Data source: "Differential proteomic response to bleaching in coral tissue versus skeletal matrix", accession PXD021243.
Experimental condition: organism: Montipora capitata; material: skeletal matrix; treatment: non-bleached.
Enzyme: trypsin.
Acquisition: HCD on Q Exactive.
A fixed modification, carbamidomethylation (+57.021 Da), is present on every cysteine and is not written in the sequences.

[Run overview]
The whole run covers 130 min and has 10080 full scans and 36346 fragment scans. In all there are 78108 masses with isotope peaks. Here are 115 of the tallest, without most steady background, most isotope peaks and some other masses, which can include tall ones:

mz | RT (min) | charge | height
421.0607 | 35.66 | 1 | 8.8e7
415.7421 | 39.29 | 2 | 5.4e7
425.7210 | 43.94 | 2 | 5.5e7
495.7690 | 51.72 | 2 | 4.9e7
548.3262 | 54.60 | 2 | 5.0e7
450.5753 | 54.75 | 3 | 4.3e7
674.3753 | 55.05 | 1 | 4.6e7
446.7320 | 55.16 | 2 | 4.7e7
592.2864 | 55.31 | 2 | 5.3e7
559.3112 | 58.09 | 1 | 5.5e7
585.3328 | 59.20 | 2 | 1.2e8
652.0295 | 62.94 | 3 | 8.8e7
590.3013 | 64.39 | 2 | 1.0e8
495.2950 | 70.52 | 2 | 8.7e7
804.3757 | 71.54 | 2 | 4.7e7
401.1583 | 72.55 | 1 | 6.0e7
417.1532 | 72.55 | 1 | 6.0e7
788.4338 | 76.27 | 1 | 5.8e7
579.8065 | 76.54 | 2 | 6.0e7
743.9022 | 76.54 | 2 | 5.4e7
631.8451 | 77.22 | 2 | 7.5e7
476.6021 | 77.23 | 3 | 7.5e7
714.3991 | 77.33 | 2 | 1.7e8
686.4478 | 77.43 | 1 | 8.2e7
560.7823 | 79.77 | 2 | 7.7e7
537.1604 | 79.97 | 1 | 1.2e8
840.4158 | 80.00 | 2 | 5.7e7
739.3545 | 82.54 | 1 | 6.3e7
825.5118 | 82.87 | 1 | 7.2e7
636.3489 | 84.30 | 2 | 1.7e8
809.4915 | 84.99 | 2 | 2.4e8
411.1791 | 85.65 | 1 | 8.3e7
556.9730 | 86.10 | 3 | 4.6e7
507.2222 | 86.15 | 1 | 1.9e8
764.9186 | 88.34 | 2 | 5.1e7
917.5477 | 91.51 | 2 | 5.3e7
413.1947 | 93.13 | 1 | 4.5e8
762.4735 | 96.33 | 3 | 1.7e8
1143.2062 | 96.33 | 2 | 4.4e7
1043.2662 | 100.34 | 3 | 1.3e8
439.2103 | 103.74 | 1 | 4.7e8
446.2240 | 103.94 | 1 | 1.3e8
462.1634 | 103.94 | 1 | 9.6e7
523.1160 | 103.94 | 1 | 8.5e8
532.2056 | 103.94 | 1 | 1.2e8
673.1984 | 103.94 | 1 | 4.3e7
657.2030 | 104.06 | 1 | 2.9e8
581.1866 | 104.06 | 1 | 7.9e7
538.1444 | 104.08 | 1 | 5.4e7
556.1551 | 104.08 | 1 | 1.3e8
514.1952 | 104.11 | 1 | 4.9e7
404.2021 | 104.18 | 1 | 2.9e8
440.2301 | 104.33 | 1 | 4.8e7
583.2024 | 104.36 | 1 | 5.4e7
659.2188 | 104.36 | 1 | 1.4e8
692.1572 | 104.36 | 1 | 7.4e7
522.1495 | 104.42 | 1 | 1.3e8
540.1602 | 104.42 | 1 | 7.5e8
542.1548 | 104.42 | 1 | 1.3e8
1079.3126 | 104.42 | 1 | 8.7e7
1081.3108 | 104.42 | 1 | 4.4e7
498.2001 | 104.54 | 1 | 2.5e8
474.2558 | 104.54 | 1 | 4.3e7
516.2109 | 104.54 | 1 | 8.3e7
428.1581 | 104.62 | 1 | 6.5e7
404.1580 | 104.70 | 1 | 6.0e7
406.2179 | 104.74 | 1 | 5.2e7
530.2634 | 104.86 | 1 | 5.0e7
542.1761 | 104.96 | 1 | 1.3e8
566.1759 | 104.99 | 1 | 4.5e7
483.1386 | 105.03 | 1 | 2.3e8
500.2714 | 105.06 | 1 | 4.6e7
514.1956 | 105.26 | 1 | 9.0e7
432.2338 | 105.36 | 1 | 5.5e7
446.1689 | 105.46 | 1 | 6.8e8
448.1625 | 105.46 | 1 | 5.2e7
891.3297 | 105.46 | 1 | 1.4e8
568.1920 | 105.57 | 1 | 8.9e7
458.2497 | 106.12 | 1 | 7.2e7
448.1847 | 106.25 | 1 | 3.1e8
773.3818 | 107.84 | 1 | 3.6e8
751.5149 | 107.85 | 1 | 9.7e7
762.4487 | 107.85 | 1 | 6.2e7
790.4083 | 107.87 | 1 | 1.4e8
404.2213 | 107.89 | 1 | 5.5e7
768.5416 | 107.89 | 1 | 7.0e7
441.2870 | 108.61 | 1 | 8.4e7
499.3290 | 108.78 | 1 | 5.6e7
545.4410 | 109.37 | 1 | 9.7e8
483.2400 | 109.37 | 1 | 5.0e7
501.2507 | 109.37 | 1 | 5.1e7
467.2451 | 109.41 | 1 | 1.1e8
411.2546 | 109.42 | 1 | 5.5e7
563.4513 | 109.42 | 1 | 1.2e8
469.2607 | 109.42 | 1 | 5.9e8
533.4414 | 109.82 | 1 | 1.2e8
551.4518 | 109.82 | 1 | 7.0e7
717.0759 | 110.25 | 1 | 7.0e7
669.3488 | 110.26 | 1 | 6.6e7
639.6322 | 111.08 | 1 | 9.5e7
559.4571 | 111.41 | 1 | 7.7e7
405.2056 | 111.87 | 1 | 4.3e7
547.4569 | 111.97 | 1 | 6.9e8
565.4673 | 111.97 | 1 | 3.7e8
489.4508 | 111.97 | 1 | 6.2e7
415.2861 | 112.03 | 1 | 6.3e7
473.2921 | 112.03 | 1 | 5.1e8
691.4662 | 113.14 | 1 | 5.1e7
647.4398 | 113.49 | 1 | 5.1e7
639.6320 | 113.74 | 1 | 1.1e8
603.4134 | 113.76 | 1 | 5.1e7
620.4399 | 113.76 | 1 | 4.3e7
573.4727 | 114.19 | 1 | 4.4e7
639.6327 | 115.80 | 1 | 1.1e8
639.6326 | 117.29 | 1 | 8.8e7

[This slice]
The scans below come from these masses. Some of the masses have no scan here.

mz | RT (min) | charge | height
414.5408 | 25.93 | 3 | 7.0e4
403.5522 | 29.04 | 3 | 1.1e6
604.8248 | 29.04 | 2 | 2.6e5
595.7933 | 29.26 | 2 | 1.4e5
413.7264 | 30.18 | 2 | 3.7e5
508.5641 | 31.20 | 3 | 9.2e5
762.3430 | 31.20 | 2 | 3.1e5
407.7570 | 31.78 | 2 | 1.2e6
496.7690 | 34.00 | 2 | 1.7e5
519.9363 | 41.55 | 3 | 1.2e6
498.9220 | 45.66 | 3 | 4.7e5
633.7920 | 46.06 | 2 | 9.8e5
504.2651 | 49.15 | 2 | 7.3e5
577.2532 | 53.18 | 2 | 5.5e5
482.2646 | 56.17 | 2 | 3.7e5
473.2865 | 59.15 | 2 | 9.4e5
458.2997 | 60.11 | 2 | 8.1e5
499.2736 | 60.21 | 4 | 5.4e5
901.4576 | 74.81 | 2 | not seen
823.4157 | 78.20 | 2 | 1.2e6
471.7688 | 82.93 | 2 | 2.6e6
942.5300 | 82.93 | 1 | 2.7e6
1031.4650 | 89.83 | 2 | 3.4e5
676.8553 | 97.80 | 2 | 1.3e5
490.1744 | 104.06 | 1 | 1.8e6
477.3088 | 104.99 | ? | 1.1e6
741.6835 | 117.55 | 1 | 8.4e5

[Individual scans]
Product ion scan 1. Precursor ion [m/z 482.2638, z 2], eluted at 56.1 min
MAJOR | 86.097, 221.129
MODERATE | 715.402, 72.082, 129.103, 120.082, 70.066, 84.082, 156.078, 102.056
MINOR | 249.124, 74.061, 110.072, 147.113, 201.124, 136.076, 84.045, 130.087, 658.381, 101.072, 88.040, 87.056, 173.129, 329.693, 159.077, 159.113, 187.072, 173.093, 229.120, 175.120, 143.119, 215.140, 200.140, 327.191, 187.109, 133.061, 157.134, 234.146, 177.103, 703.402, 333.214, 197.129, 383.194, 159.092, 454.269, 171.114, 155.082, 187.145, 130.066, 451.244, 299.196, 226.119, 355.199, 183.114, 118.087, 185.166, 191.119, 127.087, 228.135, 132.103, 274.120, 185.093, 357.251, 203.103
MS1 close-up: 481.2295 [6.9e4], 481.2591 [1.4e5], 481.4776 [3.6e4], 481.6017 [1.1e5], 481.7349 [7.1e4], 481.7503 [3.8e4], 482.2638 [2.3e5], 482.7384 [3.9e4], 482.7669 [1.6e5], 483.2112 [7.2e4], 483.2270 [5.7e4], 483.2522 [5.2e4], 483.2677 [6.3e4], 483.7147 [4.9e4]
Putative peptide: TFGPDIVSK
Confidence: 0.98
Competing matches: none close
Annotated peaks: 70.066 is imm. P; 72.082 is imm. V; 74.061 is a1; 84.082 is imm. K-NH3; 86.097 is imm. L/I; 88.040 is imm. D; 120.082 is imm. F; 127.087 is int. GP-CO; 129.103 is y1-H2O; 130.087 is y1-NH3; 147.113 is y1; 155.082 is int. GP; 159.113 is int. VS-CO; 187.109 is int. VS; 201.124 is int. DI-CO; 215.140 is y4-NH3²⁺; 221.129 is a2; 229.120 is int. DI; 234.146 is y2; 249.124 is b2; 329.693 is y6²⁺; 333.214 is y3; 383.194 is int. GPDI; 658.381 is y6; 715.402 is y7

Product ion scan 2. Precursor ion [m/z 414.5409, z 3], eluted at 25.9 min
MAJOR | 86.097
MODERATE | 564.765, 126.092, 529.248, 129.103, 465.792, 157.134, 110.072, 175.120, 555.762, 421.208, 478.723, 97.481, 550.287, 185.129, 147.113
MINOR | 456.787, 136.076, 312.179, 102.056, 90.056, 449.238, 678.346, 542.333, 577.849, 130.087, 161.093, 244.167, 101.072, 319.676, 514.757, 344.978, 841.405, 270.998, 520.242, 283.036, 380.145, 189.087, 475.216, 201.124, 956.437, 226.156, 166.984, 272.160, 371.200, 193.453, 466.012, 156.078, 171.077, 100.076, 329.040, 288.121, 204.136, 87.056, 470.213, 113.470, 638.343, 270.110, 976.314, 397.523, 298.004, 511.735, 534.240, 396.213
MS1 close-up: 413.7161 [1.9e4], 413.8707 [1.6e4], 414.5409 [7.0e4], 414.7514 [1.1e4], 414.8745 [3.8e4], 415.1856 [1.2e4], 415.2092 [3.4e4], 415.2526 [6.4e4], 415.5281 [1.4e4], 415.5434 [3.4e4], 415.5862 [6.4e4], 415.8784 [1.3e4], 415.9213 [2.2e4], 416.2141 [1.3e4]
Putative peptide: IATDYQTHHR
Confidence: 0.99
Competing matches: none close
Annotated peaks: 86.097 is imm. L/I; 101.072 is imm. Q; 110.072 is imm. H; 136.076 is imm. Y; 157.134 is a2; 175.120 is y1; 185.129 is b2; 270.110 is int. ATD-H2O; 288.121 is int. ATD; 312.179 is y2; 380.145 is int. TDY; 421.208 is y6²⁺; 449.238 is y3; 470.213 is y7-NH3²⁺; 478.723 is y7²⁺; 520.242 is y8-H2O²⁺; 529.248 is y8²⁺; 550.287 is y4; 555.762 is y9-H2O²⁺; 564.765 is y9²⁺; 678.346 is y5; 841.405 is y6; 956.437 is y7

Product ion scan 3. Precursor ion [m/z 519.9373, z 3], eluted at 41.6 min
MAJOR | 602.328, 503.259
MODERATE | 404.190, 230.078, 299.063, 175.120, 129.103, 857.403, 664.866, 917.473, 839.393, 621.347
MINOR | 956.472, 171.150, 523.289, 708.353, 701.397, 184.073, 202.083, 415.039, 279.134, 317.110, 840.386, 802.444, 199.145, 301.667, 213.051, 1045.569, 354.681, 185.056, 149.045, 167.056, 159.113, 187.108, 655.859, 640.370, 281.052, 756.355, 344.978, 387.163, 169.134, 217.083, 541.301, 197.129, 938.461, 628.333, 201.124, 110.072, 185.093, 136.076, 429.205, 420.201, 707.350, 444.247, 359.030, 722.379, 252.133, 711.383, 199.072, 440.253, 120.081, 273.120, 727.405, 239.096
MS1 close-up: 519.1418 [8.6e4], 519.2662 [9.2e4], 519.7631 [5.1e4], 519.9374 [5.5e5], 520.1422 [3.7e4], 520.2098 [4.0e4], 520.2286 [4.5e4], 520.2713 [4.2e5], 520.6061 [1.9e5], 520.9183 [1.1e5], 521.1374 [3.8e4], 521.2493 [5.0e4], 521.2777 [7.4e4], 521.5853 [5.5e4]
Putative peptide: NDSPVKDTVVVNDR
Confidence: 0.99
Competing matches: none close
Annotated peaks: 169.134 is int. PV-CO; 171.150 is int. VV-CO; 175.120 is y1; 185.093 is int. SP; 197.129 is int. PV; 199.072 is int. DT-H2O; 199.145 is int. VV; 201.124 is int. TV; 202.083 is a2; 213.051 is b2-NH3; 217.083 is int. DT; 230.078 is b2; 252.133 is y4²⁺; 273.120 is y2-NH3; 301.667 is y5²⁺; 317.110 is b3; 387.163 is y3-NH3; 404.190 is y3; 420.201 is b8-H2O²⁺; 429.205 is b8²⁺; 440.253 is int. PVKD; 444.247 is int. VKDT; 503.259 is y4; 523.289 is y9²⁺; 541.301 is int. PVKDT; 602.328 is y5; 621.347 is y11²⁺; 640.370 is int. PVKDTV; 655.859 is y12-H2O²⁺; 664.866 is y12²⁺; 701.397 is y6; 722.379 is y13²⁺; 756.355 is b7; 802.444 is y7; 839.393 is b8-H2O; 857.403 is b8; 917.473 is y8; 938.461 is b9-H2O; 956.472 is b9; 1045.569 is y9

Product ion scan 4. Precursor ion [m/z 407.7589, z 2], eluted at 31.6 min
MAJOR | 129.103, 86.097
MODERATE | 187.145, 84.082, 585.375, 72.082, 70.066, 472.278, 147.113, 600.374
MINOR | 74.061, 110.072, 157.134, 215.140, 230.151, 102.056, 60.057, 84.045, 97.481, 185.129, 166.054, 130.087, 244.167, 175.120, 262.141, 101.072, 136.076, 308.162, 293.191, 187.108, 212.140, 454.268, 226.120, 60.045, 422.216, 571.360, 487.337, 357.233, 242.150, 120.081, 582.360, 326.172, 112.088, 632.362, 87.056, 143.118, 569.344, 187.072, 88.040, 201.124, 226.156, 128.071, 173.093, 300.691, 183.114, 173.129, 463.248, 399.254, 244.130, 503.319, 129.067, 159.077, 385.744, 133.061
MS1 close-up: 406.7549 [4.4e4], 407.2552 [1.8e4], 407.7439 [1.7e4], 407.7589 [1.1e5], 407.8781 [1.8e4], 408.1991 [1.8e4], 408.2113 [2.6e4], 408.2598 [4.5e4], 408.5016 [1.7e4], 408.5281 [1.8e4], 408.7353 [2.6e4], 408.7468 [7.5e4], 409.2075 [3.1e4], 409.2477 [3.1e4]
Putative peptide: TIKPLDK
Confidence: 0.98
Competing matches: none close
Annotated peaks: 70.066 is imm. P; 74.061 is a1; 84.082 is imm. K-NH3; 86.097 is imm. L/I; 88.040 is imm. D; 129.103 is y1-H2O; 130.087 is y1-NH3; 147.113 is y1; 187.145 is a2; 215.140 is b2; 244.130 is y2-H2O; 262.141 is y2; 300.691 is y5²⁺; 326.172 is int. PLD; 357.233 is y6²⁺; 454.268 is y4-H2O; 472.278 is y4; 582.360 is y5-H2O; 600.374 is y5

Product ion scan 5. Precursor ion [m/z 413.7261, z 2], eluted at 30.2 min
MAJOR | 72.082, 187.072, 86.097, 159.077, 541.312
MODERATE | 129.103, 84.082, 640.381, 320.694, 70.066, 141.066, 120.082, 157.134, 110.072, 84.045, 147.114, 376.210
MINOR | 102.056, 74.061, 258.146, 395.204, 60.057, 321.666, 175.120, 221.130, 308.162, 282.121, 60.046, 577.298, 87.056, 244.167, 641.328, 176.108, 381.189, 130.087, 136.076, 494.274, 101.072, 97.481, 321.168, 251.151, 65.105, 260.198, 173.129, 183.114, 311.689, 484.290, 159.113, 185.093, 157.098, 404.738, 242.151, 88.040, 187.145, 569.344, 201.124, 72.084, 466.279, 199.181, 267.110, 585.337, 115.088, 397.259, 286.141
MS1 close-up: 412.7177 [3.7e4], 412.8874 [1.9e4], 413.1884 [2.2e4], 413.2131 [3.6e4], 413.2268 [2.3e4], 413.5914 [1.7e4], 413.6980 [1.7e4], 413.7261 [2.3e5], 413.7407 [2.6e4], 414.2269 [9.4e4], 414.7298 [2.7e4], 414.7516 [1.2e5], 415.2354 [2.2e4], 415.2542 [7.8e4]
Putative peptide: GEVGSHLK
Confidence: 0.99
Competing matches: none close
Annotated peaks: 60.046 is imm. S; 72.082 is imm. V; 84.045 is imm. E-H2O; 84.082 is imm. K-NH3; 86.097 is imm. L/I; 102.056 is imm. E; 110.072 is imm. H; 129.103 is y1-H2O; 130.087 is y1-NH3; 147.114 is y1; 157.098 is int. VG; 159.077 is a2; 187.072 is b2; 251.151 is int. HL; 258.146 is a3; 260.198 is y2; 282.121 is int. GSH; 286.141 is b3; 311.689 is y6-H2O²⁺; 320.694 is y6²⁺; 376.210 is y7-H2O²⁺; 381.189 is int. VGSH; 395.204 is int. GSHL; 397.259 is y3; 466.279 is y4-H2O; 484.290 is y4; 541.312 is y5; 640.381 is y6

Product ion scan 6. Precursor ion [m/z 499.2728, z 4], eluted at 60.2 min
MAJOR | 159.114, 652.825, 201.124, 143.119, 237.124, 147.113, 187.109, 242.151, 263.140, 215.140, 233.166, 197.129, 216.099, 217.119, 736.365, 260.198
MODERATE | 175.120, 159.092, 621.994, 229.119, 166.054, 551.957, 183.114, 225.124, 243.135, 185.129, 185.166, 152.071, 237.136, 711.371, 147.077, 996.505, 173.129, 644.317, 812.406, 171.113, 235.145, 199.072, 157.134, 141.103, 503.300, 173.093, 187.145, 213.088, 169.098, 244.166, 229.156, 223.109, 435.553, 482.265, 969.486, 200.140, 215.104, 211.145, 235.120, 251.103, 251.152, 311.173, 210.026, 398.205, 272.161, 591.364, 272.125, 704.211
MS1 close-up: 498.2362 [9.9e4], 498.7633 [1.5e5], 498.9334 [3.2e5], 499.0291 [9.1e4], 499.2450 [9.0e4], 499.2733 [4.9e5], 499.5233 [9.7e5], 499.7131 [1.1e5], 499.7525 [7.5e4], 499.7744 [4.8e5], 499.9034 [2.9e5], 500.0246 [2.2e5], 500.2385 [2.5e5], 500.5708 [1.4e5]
Putative peptide: LQVHLVPHTHDDVGWLK
Confidence: 0.99
Competing matches: none close
Annotated peaks: 147.113 is y1; 159.092 is imm. W; 225.124 is b2-NH3; 242.151 is b2; 260.198 is y2; 272.125 is int. DVG; 435.553 is y11³⁺; 503.300 is y4; 551.957 is y14³⁺; 591.364 is b5; 644.317 is y11-NH3²⁺; 652.825 is y11²⁺; 969.486 is y8

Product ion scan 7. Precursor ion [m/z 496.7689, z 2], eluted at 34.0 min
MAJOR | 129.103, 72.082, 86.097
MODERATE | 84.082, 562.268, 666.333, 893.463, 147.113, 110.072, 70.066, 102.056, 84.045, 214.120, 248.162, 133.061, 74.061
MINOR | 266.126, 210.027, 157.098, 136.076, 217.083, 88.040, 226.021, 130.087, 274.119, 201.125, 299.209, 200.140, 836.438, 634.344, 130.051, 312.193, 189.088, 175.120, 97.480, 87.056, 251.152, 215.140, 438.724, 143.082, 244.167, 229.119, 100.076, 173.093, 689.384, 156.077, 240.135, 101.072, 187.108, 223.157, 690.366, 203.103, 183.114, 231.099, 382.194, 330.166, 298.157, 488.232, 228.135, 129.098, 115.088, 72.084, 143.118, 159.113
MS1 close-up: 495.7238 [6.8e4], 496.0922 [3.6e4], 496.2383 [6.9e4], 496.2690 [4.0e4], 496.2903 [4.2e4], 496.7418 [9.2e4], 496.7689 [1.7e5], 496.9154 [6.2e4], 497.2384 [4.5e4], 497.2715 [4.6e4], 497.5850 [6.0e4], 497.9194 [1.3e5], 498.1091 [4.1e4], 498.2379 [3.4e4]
Putative peptide: VGGLSTETTK
Confidence: 0.99
Competing matches: none close
Annotated peaks: 72.082 is imm. V; 74.061 is imm. T; 84.045 is imm. E-H2O; 84.082 is imm. K-NH3; 86.097 is imm. L/I; 102.056 is imm. E; 129.103 is a2; 130.087 is y1-NH3; 147.113 is y1; 157.098 is b2; 183.114 is int. LS-H2O; 189.088 is int. ST; 201.125 is int. LS; 203.103 is int. TT; 214.120 is b3; 228.135 is int. GGL; 231.099 is int. TE; 248.162 is y2; 438.724 is y9-NH3²⁺; 666.333 is y6; 836.438 is y8; 893.463 is y9

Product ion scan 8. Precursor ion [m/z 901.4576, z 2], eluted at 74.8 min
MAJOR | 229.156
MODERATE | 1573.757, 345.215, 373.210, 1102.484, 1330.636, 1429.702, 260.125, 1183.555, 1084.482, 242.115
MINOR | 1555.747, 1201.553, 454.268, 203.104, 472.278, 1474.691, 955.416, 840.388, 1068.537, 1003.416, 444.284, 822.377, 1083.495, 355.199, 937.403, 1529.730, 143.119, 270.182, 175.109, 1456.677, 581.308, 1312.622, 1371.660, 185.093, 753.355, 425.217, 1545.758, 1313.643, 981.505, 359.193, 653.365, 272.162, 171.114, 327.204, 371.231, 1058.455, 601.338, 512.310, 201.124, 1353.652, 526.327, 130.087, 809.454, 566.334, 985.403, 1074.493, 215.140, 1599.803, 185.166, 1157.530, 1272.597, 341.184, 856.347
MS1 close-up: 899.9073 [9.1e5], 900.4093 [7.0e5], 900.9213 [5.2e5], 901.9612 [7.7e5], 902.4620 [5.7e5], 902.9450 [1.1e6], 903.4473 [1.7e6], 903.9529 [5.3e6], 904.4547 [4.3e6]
Putative peptide: TTGIVFDSGDGVSHTVPI
Confidence: 0.99
Competing matches: none close
Annotated peaks: 143.119 is int. GI-CO; 171.114 is int. GI; 175.109 is a2; 185.093 is b2-H2O; 201.124 is int. TV; 203.104 is b2; 229.156 is y2; 242.115 is b3-H2O; 260.125 is b3; 270.182 is int. GIV; 272.162 is int. TGI; 345.215 is a4; 355.199 is b4-H2O; 371.231 is int. TGIV; 373.210 is b4; 425.217 is int. VSHT; 444.284 is a5; 454.268 is b5-H2O; 472.278 is b5; 566.334 is y5; 601.338 is b6-H2O; 653.365 is y6; 809.454 is y8; 981.505 is y10; 1068.537 is y11; 1183.555 is y12; 1312.622 is y13-H2O; 1330.636 is y13; 1429.702 is y14; 1456.677 is b15-H2O; 1474.691 is b15; 1545.758 is a16; 1555.747 is b16-H2O; 1573.757 is b16; 1599.803 is y16

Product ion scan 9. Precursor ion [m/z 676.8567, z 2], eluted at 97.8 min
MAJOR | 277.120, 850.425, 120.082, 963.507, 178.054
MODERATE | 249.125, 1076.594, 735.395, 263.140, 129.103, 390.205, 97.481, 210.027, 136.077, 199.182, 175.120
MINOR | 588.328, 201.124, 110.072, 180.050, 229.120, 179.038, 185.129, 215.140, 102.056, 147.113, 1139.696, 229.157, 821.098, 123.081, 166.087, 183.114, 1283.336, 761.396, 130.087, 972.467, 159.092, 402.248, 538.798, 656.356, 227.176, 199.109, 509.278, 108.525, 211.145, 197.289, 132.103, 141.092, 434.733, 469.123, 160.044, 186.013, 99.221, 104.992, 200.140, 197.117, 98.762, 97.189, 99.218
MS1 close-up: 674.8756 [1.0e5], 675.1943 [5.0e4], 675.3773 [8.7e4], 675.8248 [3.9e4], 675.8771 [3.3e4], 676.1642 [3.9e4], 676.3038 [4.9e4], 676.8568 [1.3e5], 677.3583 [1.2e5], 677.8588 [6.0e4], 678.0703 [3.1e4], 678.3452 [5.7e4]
Putative peptide: FEILDFWNIR
Confidence: 0.99
Competing matches: none close
Annotated peaks: 102.056 is imm. E; 120.082 is imm. F; 159.092 is imm. W; 175.120 is y1; 199.182 is int. IL-CO; 201.124 is int. LD-CO; 227.176 is int. IL; 229.120 is int. LD; 249.125 is a2; 277.120 is b2; 390.205 is b3; 402.248 is y3; 538.798 is y8²⁺; 588.328 is y4; 735.395 is y5; 850.425 is y6; 963.507 is y7; 1076.594 is y8

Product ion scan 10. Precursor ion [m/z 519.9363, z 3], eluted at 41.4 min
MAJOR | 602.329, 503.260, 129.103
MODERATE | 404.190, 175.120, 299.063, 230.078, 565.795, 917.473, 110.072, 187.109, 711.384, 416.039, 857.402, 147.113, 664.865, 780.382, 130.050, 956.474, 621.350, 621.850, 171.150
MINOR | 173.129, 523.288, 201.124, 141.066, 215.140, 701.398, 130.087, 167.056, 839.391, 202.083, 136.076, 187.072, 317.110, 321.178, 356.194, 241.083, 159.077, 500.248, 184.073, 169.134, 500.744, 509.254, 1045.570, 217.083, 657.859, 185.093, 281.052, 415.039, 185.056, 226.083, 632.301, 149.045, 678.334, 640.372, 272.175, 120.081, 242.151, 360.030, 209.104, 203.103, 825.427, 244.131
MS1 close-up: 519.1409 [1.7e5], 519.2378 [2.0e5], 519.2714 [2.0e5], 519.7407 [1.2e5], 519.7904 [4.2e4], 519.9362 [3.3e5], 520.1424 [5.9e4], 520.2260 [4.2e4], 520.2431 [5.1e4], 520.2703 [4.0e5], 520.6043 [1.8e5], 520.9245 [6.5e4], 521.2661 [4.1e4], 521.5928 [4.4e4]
The same precursor as scan 3 and at about the same time. Recurring here: scan 3's y4, y5, y6, y8, y9, y9²⁺, y11²⁺ and y12²⁺.
Putative peptide: NDSPVKDTVVVNDR
Confidence: 0.99
Competing matches: none close
Annotated peaks: 173.129 is int. TV-CO; 175.120 is y1; 185.093 is int. SP; 201.124 is int. TV; 202.083 is a2; 217.083 is int. DT; 230.078 is b2; 244.131 is int. KD; 317.110 is b3; 404.190 is y3; 503.260 is y4; 523.288 is y9²⁺; 602.329 is y5; 621.350 is y11²⁺; 621.850 is y11²⁺ M+1; 640.372 is int. PVKDTV; 664.865 is y12²⁺; 701.398 is y6; 839.391 is b8-H2O; 857.402 is b8; 917.473 is y8; 956.474 is b9; 1045.570 is y9

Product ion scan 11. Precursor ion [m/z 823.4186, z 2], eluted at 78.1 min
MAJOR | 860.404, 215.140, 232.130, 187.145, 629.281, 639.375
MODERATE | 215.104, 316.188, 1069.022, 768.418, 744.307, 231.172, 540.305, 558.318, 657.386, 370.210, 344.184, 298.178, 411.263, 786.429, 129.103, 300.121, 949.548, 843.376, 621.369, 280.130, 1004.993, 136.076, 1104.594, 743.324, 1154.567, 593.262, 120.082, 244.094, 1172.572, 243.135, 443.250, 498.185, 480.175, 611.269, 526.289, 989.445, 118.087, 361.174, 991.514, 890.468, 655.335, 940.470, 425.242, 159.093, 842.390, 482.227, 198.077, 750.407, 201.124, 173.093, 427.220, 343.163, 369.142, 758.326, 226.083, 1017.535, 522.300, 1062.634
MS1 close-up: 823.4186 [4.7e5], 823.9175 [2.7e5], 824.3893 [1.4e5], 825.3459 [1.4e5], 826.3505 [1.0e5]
Putative peptide: TITLEVEPSDSIENV
Confidence: 0.99
Competing matches: none close
Annotated peaks: 118.087 is y1; 187.145 is a2; 201.124 is int. SI; 215.104 is y2-NH3; 215.140 is b2; 226.083 is int. EN-H2O; 232.130 is y2; 243.135 is int. LE; 244.094 is int. EN; 298.178 is b3-H2O; 300.121 is int. PSD; 316.188 is b3; 343.163 is y3-H2O; 344.184 is int. TLE; 361.174 is y3; 411.263 is b4-H2O; 443.250 is int. TLEV; 540.305 is b5-H2O; 558.318 is b5; 629.281 is int. PSDSIE; 639.375 is b6-H2O; 657.386 is b6; 768.418 is b7-H2O; 786.429 is b7; 842.390 is y8-H2O; 843.376 is y8-NH3; 860.404 is y8; 989.445 is y9; 1154.567 is b11-H2O; 1172.572 is b11

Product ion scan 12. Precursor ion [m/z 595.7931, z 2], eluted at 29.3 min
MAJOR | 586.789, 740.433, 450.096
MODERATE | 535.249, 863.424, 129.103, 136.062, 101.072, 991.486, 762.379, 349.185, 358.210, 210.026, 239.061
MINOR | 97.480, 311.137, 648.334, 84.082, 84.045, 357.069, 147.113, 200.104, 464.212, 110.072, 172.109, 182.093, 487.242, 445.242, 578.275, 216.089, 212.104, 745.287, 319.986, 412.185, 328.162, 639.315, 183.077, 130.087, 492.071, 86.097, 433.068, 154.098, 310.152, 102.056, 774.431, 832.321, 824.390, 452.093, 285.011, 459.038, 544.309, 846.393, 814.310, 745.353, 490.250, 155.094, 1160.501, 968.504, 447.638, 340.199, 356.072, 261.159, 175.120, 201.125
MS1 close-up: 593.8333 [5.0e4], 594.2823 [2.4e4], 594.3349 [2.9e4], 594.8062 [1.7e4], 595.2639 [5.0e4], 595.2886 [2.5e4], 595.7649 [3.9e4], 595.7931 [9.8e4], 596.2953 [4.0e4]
Putative peptide: QAQTNIADSSR
Confidence: 0.99
Competing matches: none close
Annotated peaks: 84.045 is imm. Q-NH3; 86.097 is imm. L/I; 101.072 is a1; 172.109 is a2; 175.120 is y1; 182.093 is b2-H2O; 183.077 is b2-NH3; 200.104 is b2; 310.152 is b3-H2O; 311.137 is b3-NH3; 328.162 is b3; 349.185 is y3; 412.185 is b4-NH3; 464.212 is y4; 487.242 is y9-H2O²⁺; 535.249 is y5; 586.789 is precursor-H2O²⁺; 639.315 is b6-NH3; 648.334 is y6; 745.353 is y7-NH3; 762.379 is y7; 824.390 is b8-H2O; 846.393 is y8-NH3; 863.424 is y8; 991.486 is y9

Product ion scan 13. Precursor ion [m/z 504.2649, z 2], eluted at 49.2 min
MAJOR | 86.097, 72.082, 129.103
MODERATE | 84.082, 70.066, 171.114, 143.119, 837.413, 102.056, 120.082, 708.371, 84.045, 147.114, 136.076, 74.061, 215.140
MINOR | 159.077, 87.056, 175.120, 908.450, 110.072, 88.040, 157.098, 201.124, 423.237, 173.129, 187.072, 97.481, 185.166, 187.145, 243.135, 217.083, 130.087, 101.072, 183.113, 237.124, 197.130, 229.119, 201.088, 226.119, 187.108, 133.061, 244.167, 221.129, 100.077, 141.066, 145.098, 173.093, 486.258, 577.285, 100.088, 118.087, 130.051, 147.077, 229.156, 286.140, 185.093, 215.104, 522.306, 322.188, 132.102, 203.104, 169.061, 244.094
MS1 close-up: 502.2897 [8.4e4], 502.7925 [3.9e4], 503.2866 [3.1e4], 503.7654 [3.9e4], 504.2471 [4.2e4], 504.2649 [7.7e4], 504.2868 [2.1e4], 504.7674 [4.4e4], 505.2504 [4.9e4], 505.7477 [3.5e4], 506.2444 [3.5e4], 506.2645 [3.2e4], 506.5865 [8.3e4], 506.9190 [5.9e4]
Putative peptide: VAEGEVTFR
Confidence: 0.99
Competing matches: none close
Annotated peaks: 72.082 is imm. V; 74.061 is imm. T; 84.045 is imm. E-H2O; 102.056 is imm. E; 120.082 is imm. F; 143.119 is a2; 171.114 is b2; 175.120 is y1; 286.140 is int. GEV; 322.188 is y2; 423.237 is y3; 522.306 is y4; 708.371 is y6; 837.413 is y7; 908.450 is y8

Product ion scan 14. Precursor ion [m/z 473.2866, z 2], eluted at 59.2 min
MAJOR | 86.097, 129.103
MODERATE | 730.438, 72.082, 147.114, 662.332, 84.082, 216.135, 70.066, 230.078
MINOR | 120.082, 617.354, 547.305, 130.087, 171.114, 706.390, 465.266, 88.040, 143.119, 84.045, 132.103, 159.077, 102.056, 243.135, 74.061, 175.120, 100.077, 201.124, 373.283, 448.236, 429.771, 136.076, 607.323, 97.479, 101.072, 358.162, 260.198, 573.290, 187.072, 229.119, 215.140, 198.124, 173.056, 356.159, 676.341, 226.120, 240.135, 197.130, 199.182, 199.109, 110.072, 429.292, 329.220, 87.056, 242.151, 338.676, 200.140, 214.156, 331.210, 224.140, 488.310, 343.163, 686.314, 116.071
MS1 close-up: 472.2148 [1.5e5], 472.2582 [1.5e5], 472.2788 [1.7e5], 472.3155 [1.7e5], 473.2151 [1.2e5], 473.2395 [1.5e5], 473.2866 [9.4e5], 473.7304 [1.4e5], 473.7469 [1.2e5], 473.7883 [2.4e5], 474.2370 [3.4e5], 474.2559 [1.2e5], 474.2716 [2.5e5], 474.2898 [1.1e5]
Putative peptide: SKLEDLLK
Confidence: 0.99
Competing matches: none close
Annotated peaks: 84.045 is imm. E-H2O; 84.082 is imm. K-NH3; 86.097 is imm. L/I; 88.040 is imm. D; 102.056 is imm. E; 129.103 is y1-H2O; 130.087 is y1-NH3; 147.114 is y1; 198.124 is b2-H2O; 199.109 is b2-NH3; 216.135 is b2; 260.198 is y2; 329.220 is b3; 358.162 is int. LED; 373.283 is y3; 429.771 is y7²⁺; 488.310 is y4; 573.290 is b5; 617.354 is y5; 730.438 is y6

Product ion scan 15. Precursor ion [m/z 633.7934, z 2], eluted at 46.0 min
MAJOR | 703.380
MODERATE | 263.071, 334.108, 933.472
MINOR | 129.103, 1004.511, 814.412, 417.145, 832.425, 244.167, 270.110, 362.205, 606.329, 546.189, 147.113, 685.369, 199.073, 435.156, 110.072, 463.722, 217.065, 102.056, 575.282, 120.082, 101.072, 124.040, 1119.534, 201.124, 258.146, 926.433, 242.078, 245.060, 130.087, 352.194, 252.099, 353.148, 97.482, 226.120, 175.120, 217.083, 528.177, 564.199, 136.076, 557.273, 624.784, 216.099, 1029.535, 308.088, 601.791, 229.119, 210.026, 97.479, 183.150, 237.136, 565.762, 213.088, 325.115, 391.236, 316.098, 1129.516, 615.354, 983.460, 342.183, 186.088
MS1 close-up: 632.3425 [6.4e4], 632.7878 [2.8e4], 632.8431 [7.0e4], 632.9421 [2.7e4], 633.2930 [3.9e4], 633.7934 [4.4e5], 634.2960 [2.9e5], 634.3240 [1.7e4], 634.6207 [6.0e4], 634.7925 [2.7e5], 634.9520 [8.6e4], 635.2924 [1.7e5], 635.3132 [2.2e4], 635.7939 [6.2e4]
Putative peptide: MDSTEPPFSQK
Confidence: 0.99
Competing matches: none close
Annotated peaks: 101.072 is imm. Q; 102.056 is imm. E; 120.082 is imm. F; 129.103 is y1-H2O; 130.087 is y1-NH3; 147.113 is y1; 216.099 is int. SQ; 258.146 is y2-NH3; 316.098 is b3-H2O; 334.108 is b3; 342.183 is int. PPF; 352.194 is y6²⁺; 362.205 is y3; 417.145 is b4-H2O; 435.156 is b4; 546.189 is b5-H2O; 557.273 is int. PPFSQ; 564.199 is b5; 606.329 is y5; 624.784 is precursor-H2O²⁺; 685.369 is y6-H2O; 703.380 is y6; 814.412 is y7-H2O; 832.425 is y7; 933.472 is y8

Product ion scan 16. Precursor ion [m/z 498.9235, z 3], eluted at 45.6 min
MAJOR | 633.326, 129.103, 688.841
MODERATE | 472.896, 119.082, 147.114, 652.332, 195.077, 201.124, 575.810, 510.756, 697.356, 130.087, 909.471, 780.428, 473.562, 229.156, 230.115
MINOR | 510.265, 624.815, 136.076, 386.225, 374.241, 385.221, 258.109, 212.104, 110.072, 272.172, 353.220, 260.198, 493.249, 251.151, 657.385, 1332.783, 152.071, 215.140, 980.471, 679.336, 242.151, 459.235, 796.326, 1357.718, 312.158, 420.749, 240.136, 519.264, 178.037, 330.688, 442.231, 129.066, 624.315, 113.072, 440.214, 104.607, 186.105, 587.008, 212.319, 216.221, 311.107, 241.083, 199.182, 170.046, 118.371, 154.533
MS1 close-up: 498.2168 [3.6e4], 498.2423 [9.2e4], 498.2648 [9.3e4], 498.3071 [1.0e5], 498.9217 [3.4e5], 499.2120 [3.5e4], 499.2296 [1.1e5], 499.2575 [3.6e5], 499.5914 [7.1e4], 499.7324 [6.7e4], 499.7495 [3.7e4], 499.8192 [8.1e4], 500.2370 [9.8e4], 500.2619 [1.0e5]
Putative peptide: TQDLQEKYDNLK
Confidence: 0.99
Competing matches: none close
Annotated peaks: 129.103 is y1-H2O; 130.087 is y1-NH3; 136.076 is imm. Y; 147.114 is y1; 212.104 is b2-H2O; 230.115 is b2; 242.151 is int. LQ; 258.109 is int. QE; 260.198 is y2; 374.241 is y3; 440.214 is b4-H2O; 493.249 is precursor-NH3³⁺; 510.265 is y8-H2O²⁺; 510.756 is y8-NH3²⁺; 519.264 is y8²⁺; 575.810 is y9²⁺; 624.315 is y10-H2O²⁺; 624.815 is y10-NH3²⁺; 633.326 is y10²⁺; 652.332 is y5; 688.841 is y11-NH3²⁺; 697.356 is y11²⁺; 780.428 is y6; 909.471 is y7

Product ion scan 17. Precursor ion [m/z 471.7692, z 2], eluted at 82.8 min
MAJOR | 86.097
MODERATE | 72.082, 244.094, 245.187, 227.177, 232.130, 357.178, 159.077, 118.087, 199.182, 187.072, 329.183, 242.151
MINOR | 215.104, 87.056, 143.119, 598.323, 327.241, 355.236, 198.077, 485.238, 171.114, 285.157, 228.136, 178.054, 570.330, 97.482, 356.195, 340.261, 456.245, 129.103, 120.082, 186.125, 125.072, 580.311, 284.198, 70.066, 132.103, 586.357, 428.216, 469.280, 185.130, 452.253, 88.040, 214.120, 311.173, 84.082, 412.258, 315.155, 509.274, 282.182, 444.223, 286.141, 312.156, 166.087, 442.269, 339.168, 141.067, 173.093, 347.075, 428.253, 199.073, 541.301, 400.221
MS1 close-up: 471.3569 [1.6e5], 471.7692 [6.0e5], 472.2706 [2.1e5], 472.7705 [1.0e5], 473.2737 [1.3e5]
Putative peptide: DAGIIAGINV
Confidence: 0.99
Competing matches: none close
Annotated peaks: 72.082 is imm. V; 86.097 is imm. L/I; 87.056 is imm. N; 88.040 is a1; 118.087 is y1; 143.119 is int. GI-CO; 159.077 is a2; 171.114 is int. GI; 185.130 is int. IA; 187.072 is b2; 199.182 is int. II-CO; 214.120 is y2-H2O; 215.104 is y2-NH3; 227.177 is int. II; 228.136 is int. IN; 232.130 is y2; 242.151 is int. AGI; 244.094 is b3; 284.198 is int. GII; 285.157 is int. GIN; 329.183 is a4; 339.168 is b4-H2O; 355.236 is int. AGII; 356.195 is int. AGIN; 357.178 is b4; 452.253 is b5-H2O; 456.245 is y5-NH3; 541.301 is b6; 570.330 is a7; 580.311 is b7-H2O; 586.357 is y6; 598.323 is b7

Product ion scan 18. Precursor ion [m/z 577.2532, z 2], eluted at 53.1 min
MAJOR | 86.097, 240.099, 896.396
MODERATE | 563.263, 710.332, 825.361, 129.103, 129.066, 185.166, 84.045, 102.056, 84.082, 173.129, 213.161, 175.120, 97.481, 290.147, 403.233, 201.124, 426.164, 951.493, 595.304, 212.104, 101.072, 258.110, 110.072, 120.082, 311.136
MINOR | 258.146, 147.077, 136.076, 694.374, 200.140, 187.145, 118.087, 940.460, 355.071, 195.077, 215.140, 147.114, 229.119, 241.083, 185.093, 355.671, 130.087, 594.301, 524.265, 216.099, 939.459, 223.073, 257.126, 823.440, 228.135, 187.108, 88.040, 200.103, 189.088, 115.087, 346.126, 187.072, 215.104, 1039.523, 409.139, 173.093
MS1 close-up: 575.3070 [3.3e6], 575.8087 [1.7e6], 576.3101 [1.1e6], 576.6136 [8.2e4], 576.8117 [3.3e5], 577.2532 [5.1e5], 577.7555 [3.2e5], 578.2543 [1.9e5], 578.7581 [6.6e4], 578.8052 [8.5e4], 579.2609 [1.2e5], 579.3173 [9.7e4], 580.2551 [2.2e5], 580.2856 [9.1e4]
Putative peptide: EQADFCIDR
Confidence: 0.99
Competing matches: none close
Annotated peaks: 84.045 is imm. E-H2O; 86.097 is imm. L/I; 88.040 is imm. D; 101.072 is imm. Q; 102.056 is a1; 120.082 is imm. F; 175.120 is y1; 187.072 is int. AD; 200.103 is int. QA; 201.124 is int. ID-CO; 229.119 is int. ID; 240.099 is b2-H2O; 241.083 is b2-NH3; 258.110 is b2; 290.147 is y2; 311.136 is b3-H2O; 355.671 is y5²⁺; 403.233 is y3; 426.164 is b4-H2O; 563.263 is y4; 710.332 is y5; 825.361 is y6; 896.396 is y7

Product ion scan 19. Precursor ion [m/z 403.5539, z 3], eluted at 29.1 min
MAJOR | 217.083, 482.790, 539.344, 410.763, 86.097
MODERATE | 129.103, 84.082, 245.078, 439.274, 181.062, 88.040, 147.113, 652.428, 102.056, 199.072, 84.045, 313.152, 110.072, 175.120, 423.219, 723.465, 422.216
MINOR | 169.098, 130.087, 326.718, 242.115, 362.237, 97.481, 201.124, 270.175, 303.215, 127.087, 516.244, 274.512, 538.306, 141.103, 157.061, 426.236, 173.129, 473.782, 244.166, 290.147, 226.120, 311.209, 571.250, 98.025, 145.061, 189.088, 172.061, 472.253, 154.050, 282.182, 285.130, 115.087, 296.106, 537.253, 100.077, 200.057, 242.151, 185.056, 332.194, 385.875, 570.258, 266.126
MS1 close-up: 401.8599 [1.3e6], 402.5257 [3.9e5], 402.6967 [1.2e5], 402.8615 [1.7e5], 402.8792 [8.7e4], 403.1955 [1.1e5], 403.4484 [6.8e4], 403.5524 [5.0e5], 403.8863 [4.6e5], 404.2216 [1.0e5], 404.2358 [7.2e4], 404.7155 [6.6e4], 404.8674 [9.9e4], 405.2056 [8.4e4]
Putative peptide: DESGPAIVHRK
Confidence: 0.99
Competing matches: none close
Annotated peaks: 84.045 is imm. E-H2O; 84.082 is imm. K-NH3; 86.097 is imm. L/I; 88.040 is a1; 102.056 is imm. E; 110.072 is imm. H; 129.103 is y1-H2O; 130.087 is y1-NH3; 141.103 is int. PA-CO; 145.061 is int. SG; 147.113 is y1; 169.098 is int. PA; 217.083 is a2; 226.120 is int. GPA; 242.115 is int. SGP; 245.078 is b2; 270.175 is y4²⁺; 282.182 is int. PAI; 303.215 is y2; 313.152 is int. SGPA; 326.718 is y5²⁺; 362.237 is y6²⁺; 410.763 is y7²⁺; 439.274 is y8²⁺; 473.782 is y9-H2O²⁺; 482.790 is y9²⁺; 538.306 is y10-H2O²⁺; 539.344 is y4; 652.428 is y5; 723.465 is y6

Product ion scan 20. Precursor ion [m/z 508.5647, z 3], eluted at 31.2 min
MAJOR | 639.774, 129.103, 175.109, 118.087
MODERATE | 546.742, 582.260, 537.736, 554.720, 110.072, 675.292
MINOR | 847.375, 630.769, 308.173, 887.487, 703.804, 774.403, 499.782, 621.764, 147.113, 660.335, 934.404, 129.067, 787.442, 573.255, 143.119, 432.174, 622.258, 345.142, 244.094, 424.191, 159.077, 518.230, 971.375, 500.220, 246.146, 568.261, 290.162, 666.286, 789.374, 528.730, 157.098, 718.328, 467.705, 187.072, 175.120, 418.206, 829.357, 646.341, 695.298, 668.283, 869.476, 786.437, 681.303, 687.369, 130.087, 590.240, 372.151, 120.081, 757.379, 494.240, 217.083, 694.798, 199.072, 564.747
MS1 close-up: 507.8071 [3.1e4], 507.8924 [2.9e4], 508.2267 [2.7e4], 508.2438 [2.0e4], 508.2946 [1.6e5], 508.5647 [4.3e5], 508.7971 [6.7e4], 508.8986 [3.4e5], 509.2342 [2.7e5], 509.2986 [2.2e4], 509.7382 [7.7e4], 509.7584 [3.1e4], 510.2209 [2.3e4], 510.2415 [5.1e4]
Putative peptide: GIHGEHSESTGADAGV
Confidence: 0.99
Competing matches: none close
Annotated peaks: 110.072 is imm. H; 118.087 is y1; 129.067 is int. GA; 143.119 is a2; 157.098 is y2-H2O; 159.077 is int. TG; 175.109 is y2; 187.072 is int. GE; 199.072 is int. SE-H2O; 217.083 is int. SE; 244.094 is int. GAD; 246.146 is y3; 290.162 is b3-H2O; 308.173 is b3; 345.142 is int. TGAD; 424.191 is b8²⁺; 467.705 is b9²⁺; 494.240 is b5; 518.230 is b10²⁺; 537.736 is b11-H2O²⁺; 546.742 is b11²⁺; 573.255 is b12-H2O²⁺; 582.260 is b12²⁺; 630.769 is b13-H2O²⁺; 639.774 is b13²⁺; 666.286 is b14-H2O²⁺; 668.283 is y14-H2O²⁺; 675.292 is b14²⁺; 694.798 is b15-H2O²⁺; 695.298 is b15-H2O²⁺ M+1; 703.804 is b15²⁺; 718.328 is b7; 829.357 is b8-H2O; 847.375 is b8; 934.404 is b9

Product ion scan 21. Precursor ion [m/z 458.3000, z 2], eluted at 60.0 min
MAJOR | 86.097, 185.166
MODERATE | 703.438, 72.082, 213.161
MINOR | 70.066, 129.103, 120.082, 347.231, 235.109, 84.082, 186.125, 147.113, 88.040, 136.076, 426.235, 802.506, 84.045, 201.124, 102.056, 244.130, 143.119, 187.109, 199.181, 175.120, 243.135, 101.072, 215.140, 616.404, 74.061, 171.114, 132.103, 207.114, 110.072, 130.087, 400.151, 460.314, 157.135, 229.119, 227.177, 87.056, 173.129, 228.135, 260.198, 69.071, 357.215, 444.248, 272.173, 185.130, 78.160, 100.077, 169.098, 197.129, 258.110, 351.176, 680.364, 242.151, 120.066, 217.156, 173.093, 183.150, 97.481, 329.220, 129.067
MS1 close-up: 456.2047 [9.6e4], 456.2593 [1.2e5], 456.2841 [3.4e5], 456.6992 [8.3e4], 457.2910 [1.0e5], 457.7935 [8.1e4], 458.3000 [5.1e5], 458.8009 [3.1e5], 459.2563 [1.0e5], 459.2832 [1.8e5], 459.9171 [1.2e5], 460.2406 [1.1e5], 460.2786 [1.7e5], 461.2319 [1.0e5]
Putative peptide: IVSGVISLK
Confidence: 0.99
Competing matches: none close
Annotated peaks: 72.082 is imm. V; 84.082 is imm. K-NH3; 86.097 is imm. L/I; 129.103 is y1-H2O; 130.087 is y1-NH3; 147.113 is y1; 169.098 is int. VS-H2O; 173.129 is int. IS-CO; 185.166 is a2; 187.109 is int. VS; 201.124 is int. IS; 213.161 is b2; 244.130 is int. VSG; 260.198 is y2; 329.220 is y3-H2O; 347.231 is y3; 357.215 is b4; 460.314 is y4; 616.404 is y6; 703.438 is y7; 802.506 is y8

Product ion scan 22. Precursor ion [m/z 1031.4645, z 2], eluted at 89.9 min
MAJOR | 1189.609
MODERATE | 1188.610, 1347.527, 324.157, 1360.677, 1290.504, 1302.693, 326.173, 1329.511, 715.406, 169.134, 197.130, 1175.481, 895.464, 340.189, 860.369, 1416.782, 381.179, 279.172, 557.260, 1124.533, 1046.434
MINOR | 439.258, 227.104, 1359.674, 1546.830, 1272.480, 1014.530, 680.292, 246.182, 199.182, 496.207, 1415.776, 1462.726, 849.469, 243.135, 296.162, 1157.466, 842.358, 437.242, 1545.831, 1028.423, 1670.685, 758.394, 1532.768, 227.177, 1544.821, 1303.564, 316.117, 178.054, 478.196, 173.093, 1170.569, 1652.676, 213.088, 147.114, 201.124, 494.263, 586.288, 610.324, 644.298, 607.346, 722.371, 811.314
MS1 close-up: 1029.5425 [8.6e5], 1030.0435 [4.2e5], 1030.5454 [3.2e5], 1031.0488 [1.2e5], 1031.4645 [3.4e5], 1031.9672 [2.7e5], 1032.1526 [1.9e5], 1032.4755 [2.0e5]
Putative peptide: IGEEQSSEDAEDGPPELLF
Confidence: 0.99
Competing matches: none close
Annotated peaks: 279.172 is y2; 316.117 is int. GEE; 324.157 is int. PPE; 340.189 is int. PEL; 381.179 is int. GPPE; 437.242 is int. PPEL; 557.260 is b5; 644.298 is b6; 715.406 is y6; 842.358 is b8-H2O; 860.369 is b8; 1028.423 is b10-H2O; 1046.434 is b10; 1157.466 is b11-H2O; 1175.481 is b11; 1290.504 is b12; 1329.511 is b13-H2O; 1347.527 is b13; 1652.676 is b16-H2O; 1670.685 is b16

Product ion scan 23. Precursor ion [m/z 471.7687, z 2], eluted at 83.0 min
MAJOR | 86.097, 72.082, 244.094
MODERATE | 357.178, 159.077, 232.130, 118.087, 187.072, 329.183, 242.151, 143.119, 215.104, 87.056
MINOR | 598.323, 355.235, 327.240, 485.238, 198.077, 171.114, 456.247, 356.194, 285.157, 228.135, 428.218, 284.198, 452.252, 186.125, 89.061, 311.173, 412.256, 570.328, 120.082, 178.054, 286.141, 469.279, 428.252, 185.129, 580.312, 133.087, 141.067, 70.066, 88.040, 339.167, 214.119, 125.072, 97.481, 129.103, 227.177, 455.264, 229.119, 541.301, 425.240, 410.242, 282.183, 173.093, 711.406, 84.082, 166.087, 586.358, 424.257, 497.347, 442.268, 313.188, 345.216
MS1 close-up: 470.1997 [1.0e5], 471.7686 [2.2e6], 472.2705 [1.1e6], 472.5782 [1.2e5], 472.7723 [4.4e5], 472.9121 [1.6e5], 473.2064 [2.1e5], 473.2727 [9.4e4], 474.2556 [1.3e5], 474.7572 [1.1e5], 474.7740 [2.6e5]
The same precursor as scan 17 and at about the same time. The peaks in common include scan 17's b2, b3, b4, b6, b7, y1, y2 and y6.
Putative peptide: DAGIIAGINV
Confidence: 0.99
Competing matches: none close
Annotated peaks: 72.082 is imm. V; 86.097 is imm. L/I; 87.056 is imm. N; 88.040 is a1; 118.087 is y1; 143.119 is int. GI-CO; 159.077 is a2; 171.114 is int. GI; 185.129 is int. IA; 187.072 is b2; 214.119 is y2-H2O; 215.104 is y2-NH3; 227.177 is int. II; 228.135 is int. IN; 232.130 is y2; 242.151 is int. AGI; 244.094 is b3; 284.198 is int. GII; 285.157 is int. GIN; 329.183 is a4; 339.167 is b4-H2O; 345.216 is y3; 355.235 is int. AGII; 356.194 is int. AGIN; 357.178 is b4; 452.252 is b5-H2O; 456.247 is y5-NH3; 541.301 is b6; 570.328 is a7; 580.312 is b7-H2O; 586.358 is y6; 598.323 is b7; 711.406 is b8

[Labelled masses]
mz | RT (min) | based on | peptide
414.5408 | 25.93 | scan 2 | IATDYQTHHR
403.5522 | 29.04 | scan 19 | DESGPAIVHRK
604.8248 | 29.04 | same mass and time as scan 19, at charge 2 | DESGPAIVHRK
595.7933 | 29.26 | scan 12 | QAQTNIADSSR
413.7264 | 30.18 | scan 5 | GEVGSHLK
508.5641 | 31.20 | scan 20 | GIHGEHSESTGADAGV
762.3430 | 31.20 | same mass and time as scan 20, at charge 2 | GIHGEHSESTGADAGV
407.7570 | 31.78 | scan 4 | TIKPLDK
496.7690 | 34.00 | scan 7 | VGGLSTETTK
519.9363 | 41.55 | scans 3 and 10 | NDSPVKDTVVVNDR
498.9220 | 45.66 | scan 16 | TQDLQEKYDNLK
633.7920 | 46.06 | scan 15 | MDSTEPPFSQK
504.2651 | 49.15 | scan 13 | VAEGEVTFR
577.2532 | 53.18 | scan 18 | EQADFCIDR
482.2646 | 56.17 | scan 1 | TFGPDIVSK
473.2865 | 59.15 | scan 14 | SKLEDLLK
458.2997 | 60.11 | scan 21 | IVSGVISLK
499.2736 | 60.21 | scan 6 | LQVHLVPHTHDDVGWLK
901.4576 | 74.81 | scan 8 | TTGIVFDSGDGVSHTVPI
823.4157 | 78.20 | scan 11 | TITLEVEPSDSIENV
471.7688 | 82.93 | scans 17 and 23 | DAGIIAGINV
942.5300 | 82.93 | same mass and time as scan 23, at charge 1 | DAGIIAGINV
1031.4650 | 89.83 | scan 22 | IGEEQSSEDAEDGPPELLF
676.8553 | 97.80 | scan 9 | FEILDFWNIR
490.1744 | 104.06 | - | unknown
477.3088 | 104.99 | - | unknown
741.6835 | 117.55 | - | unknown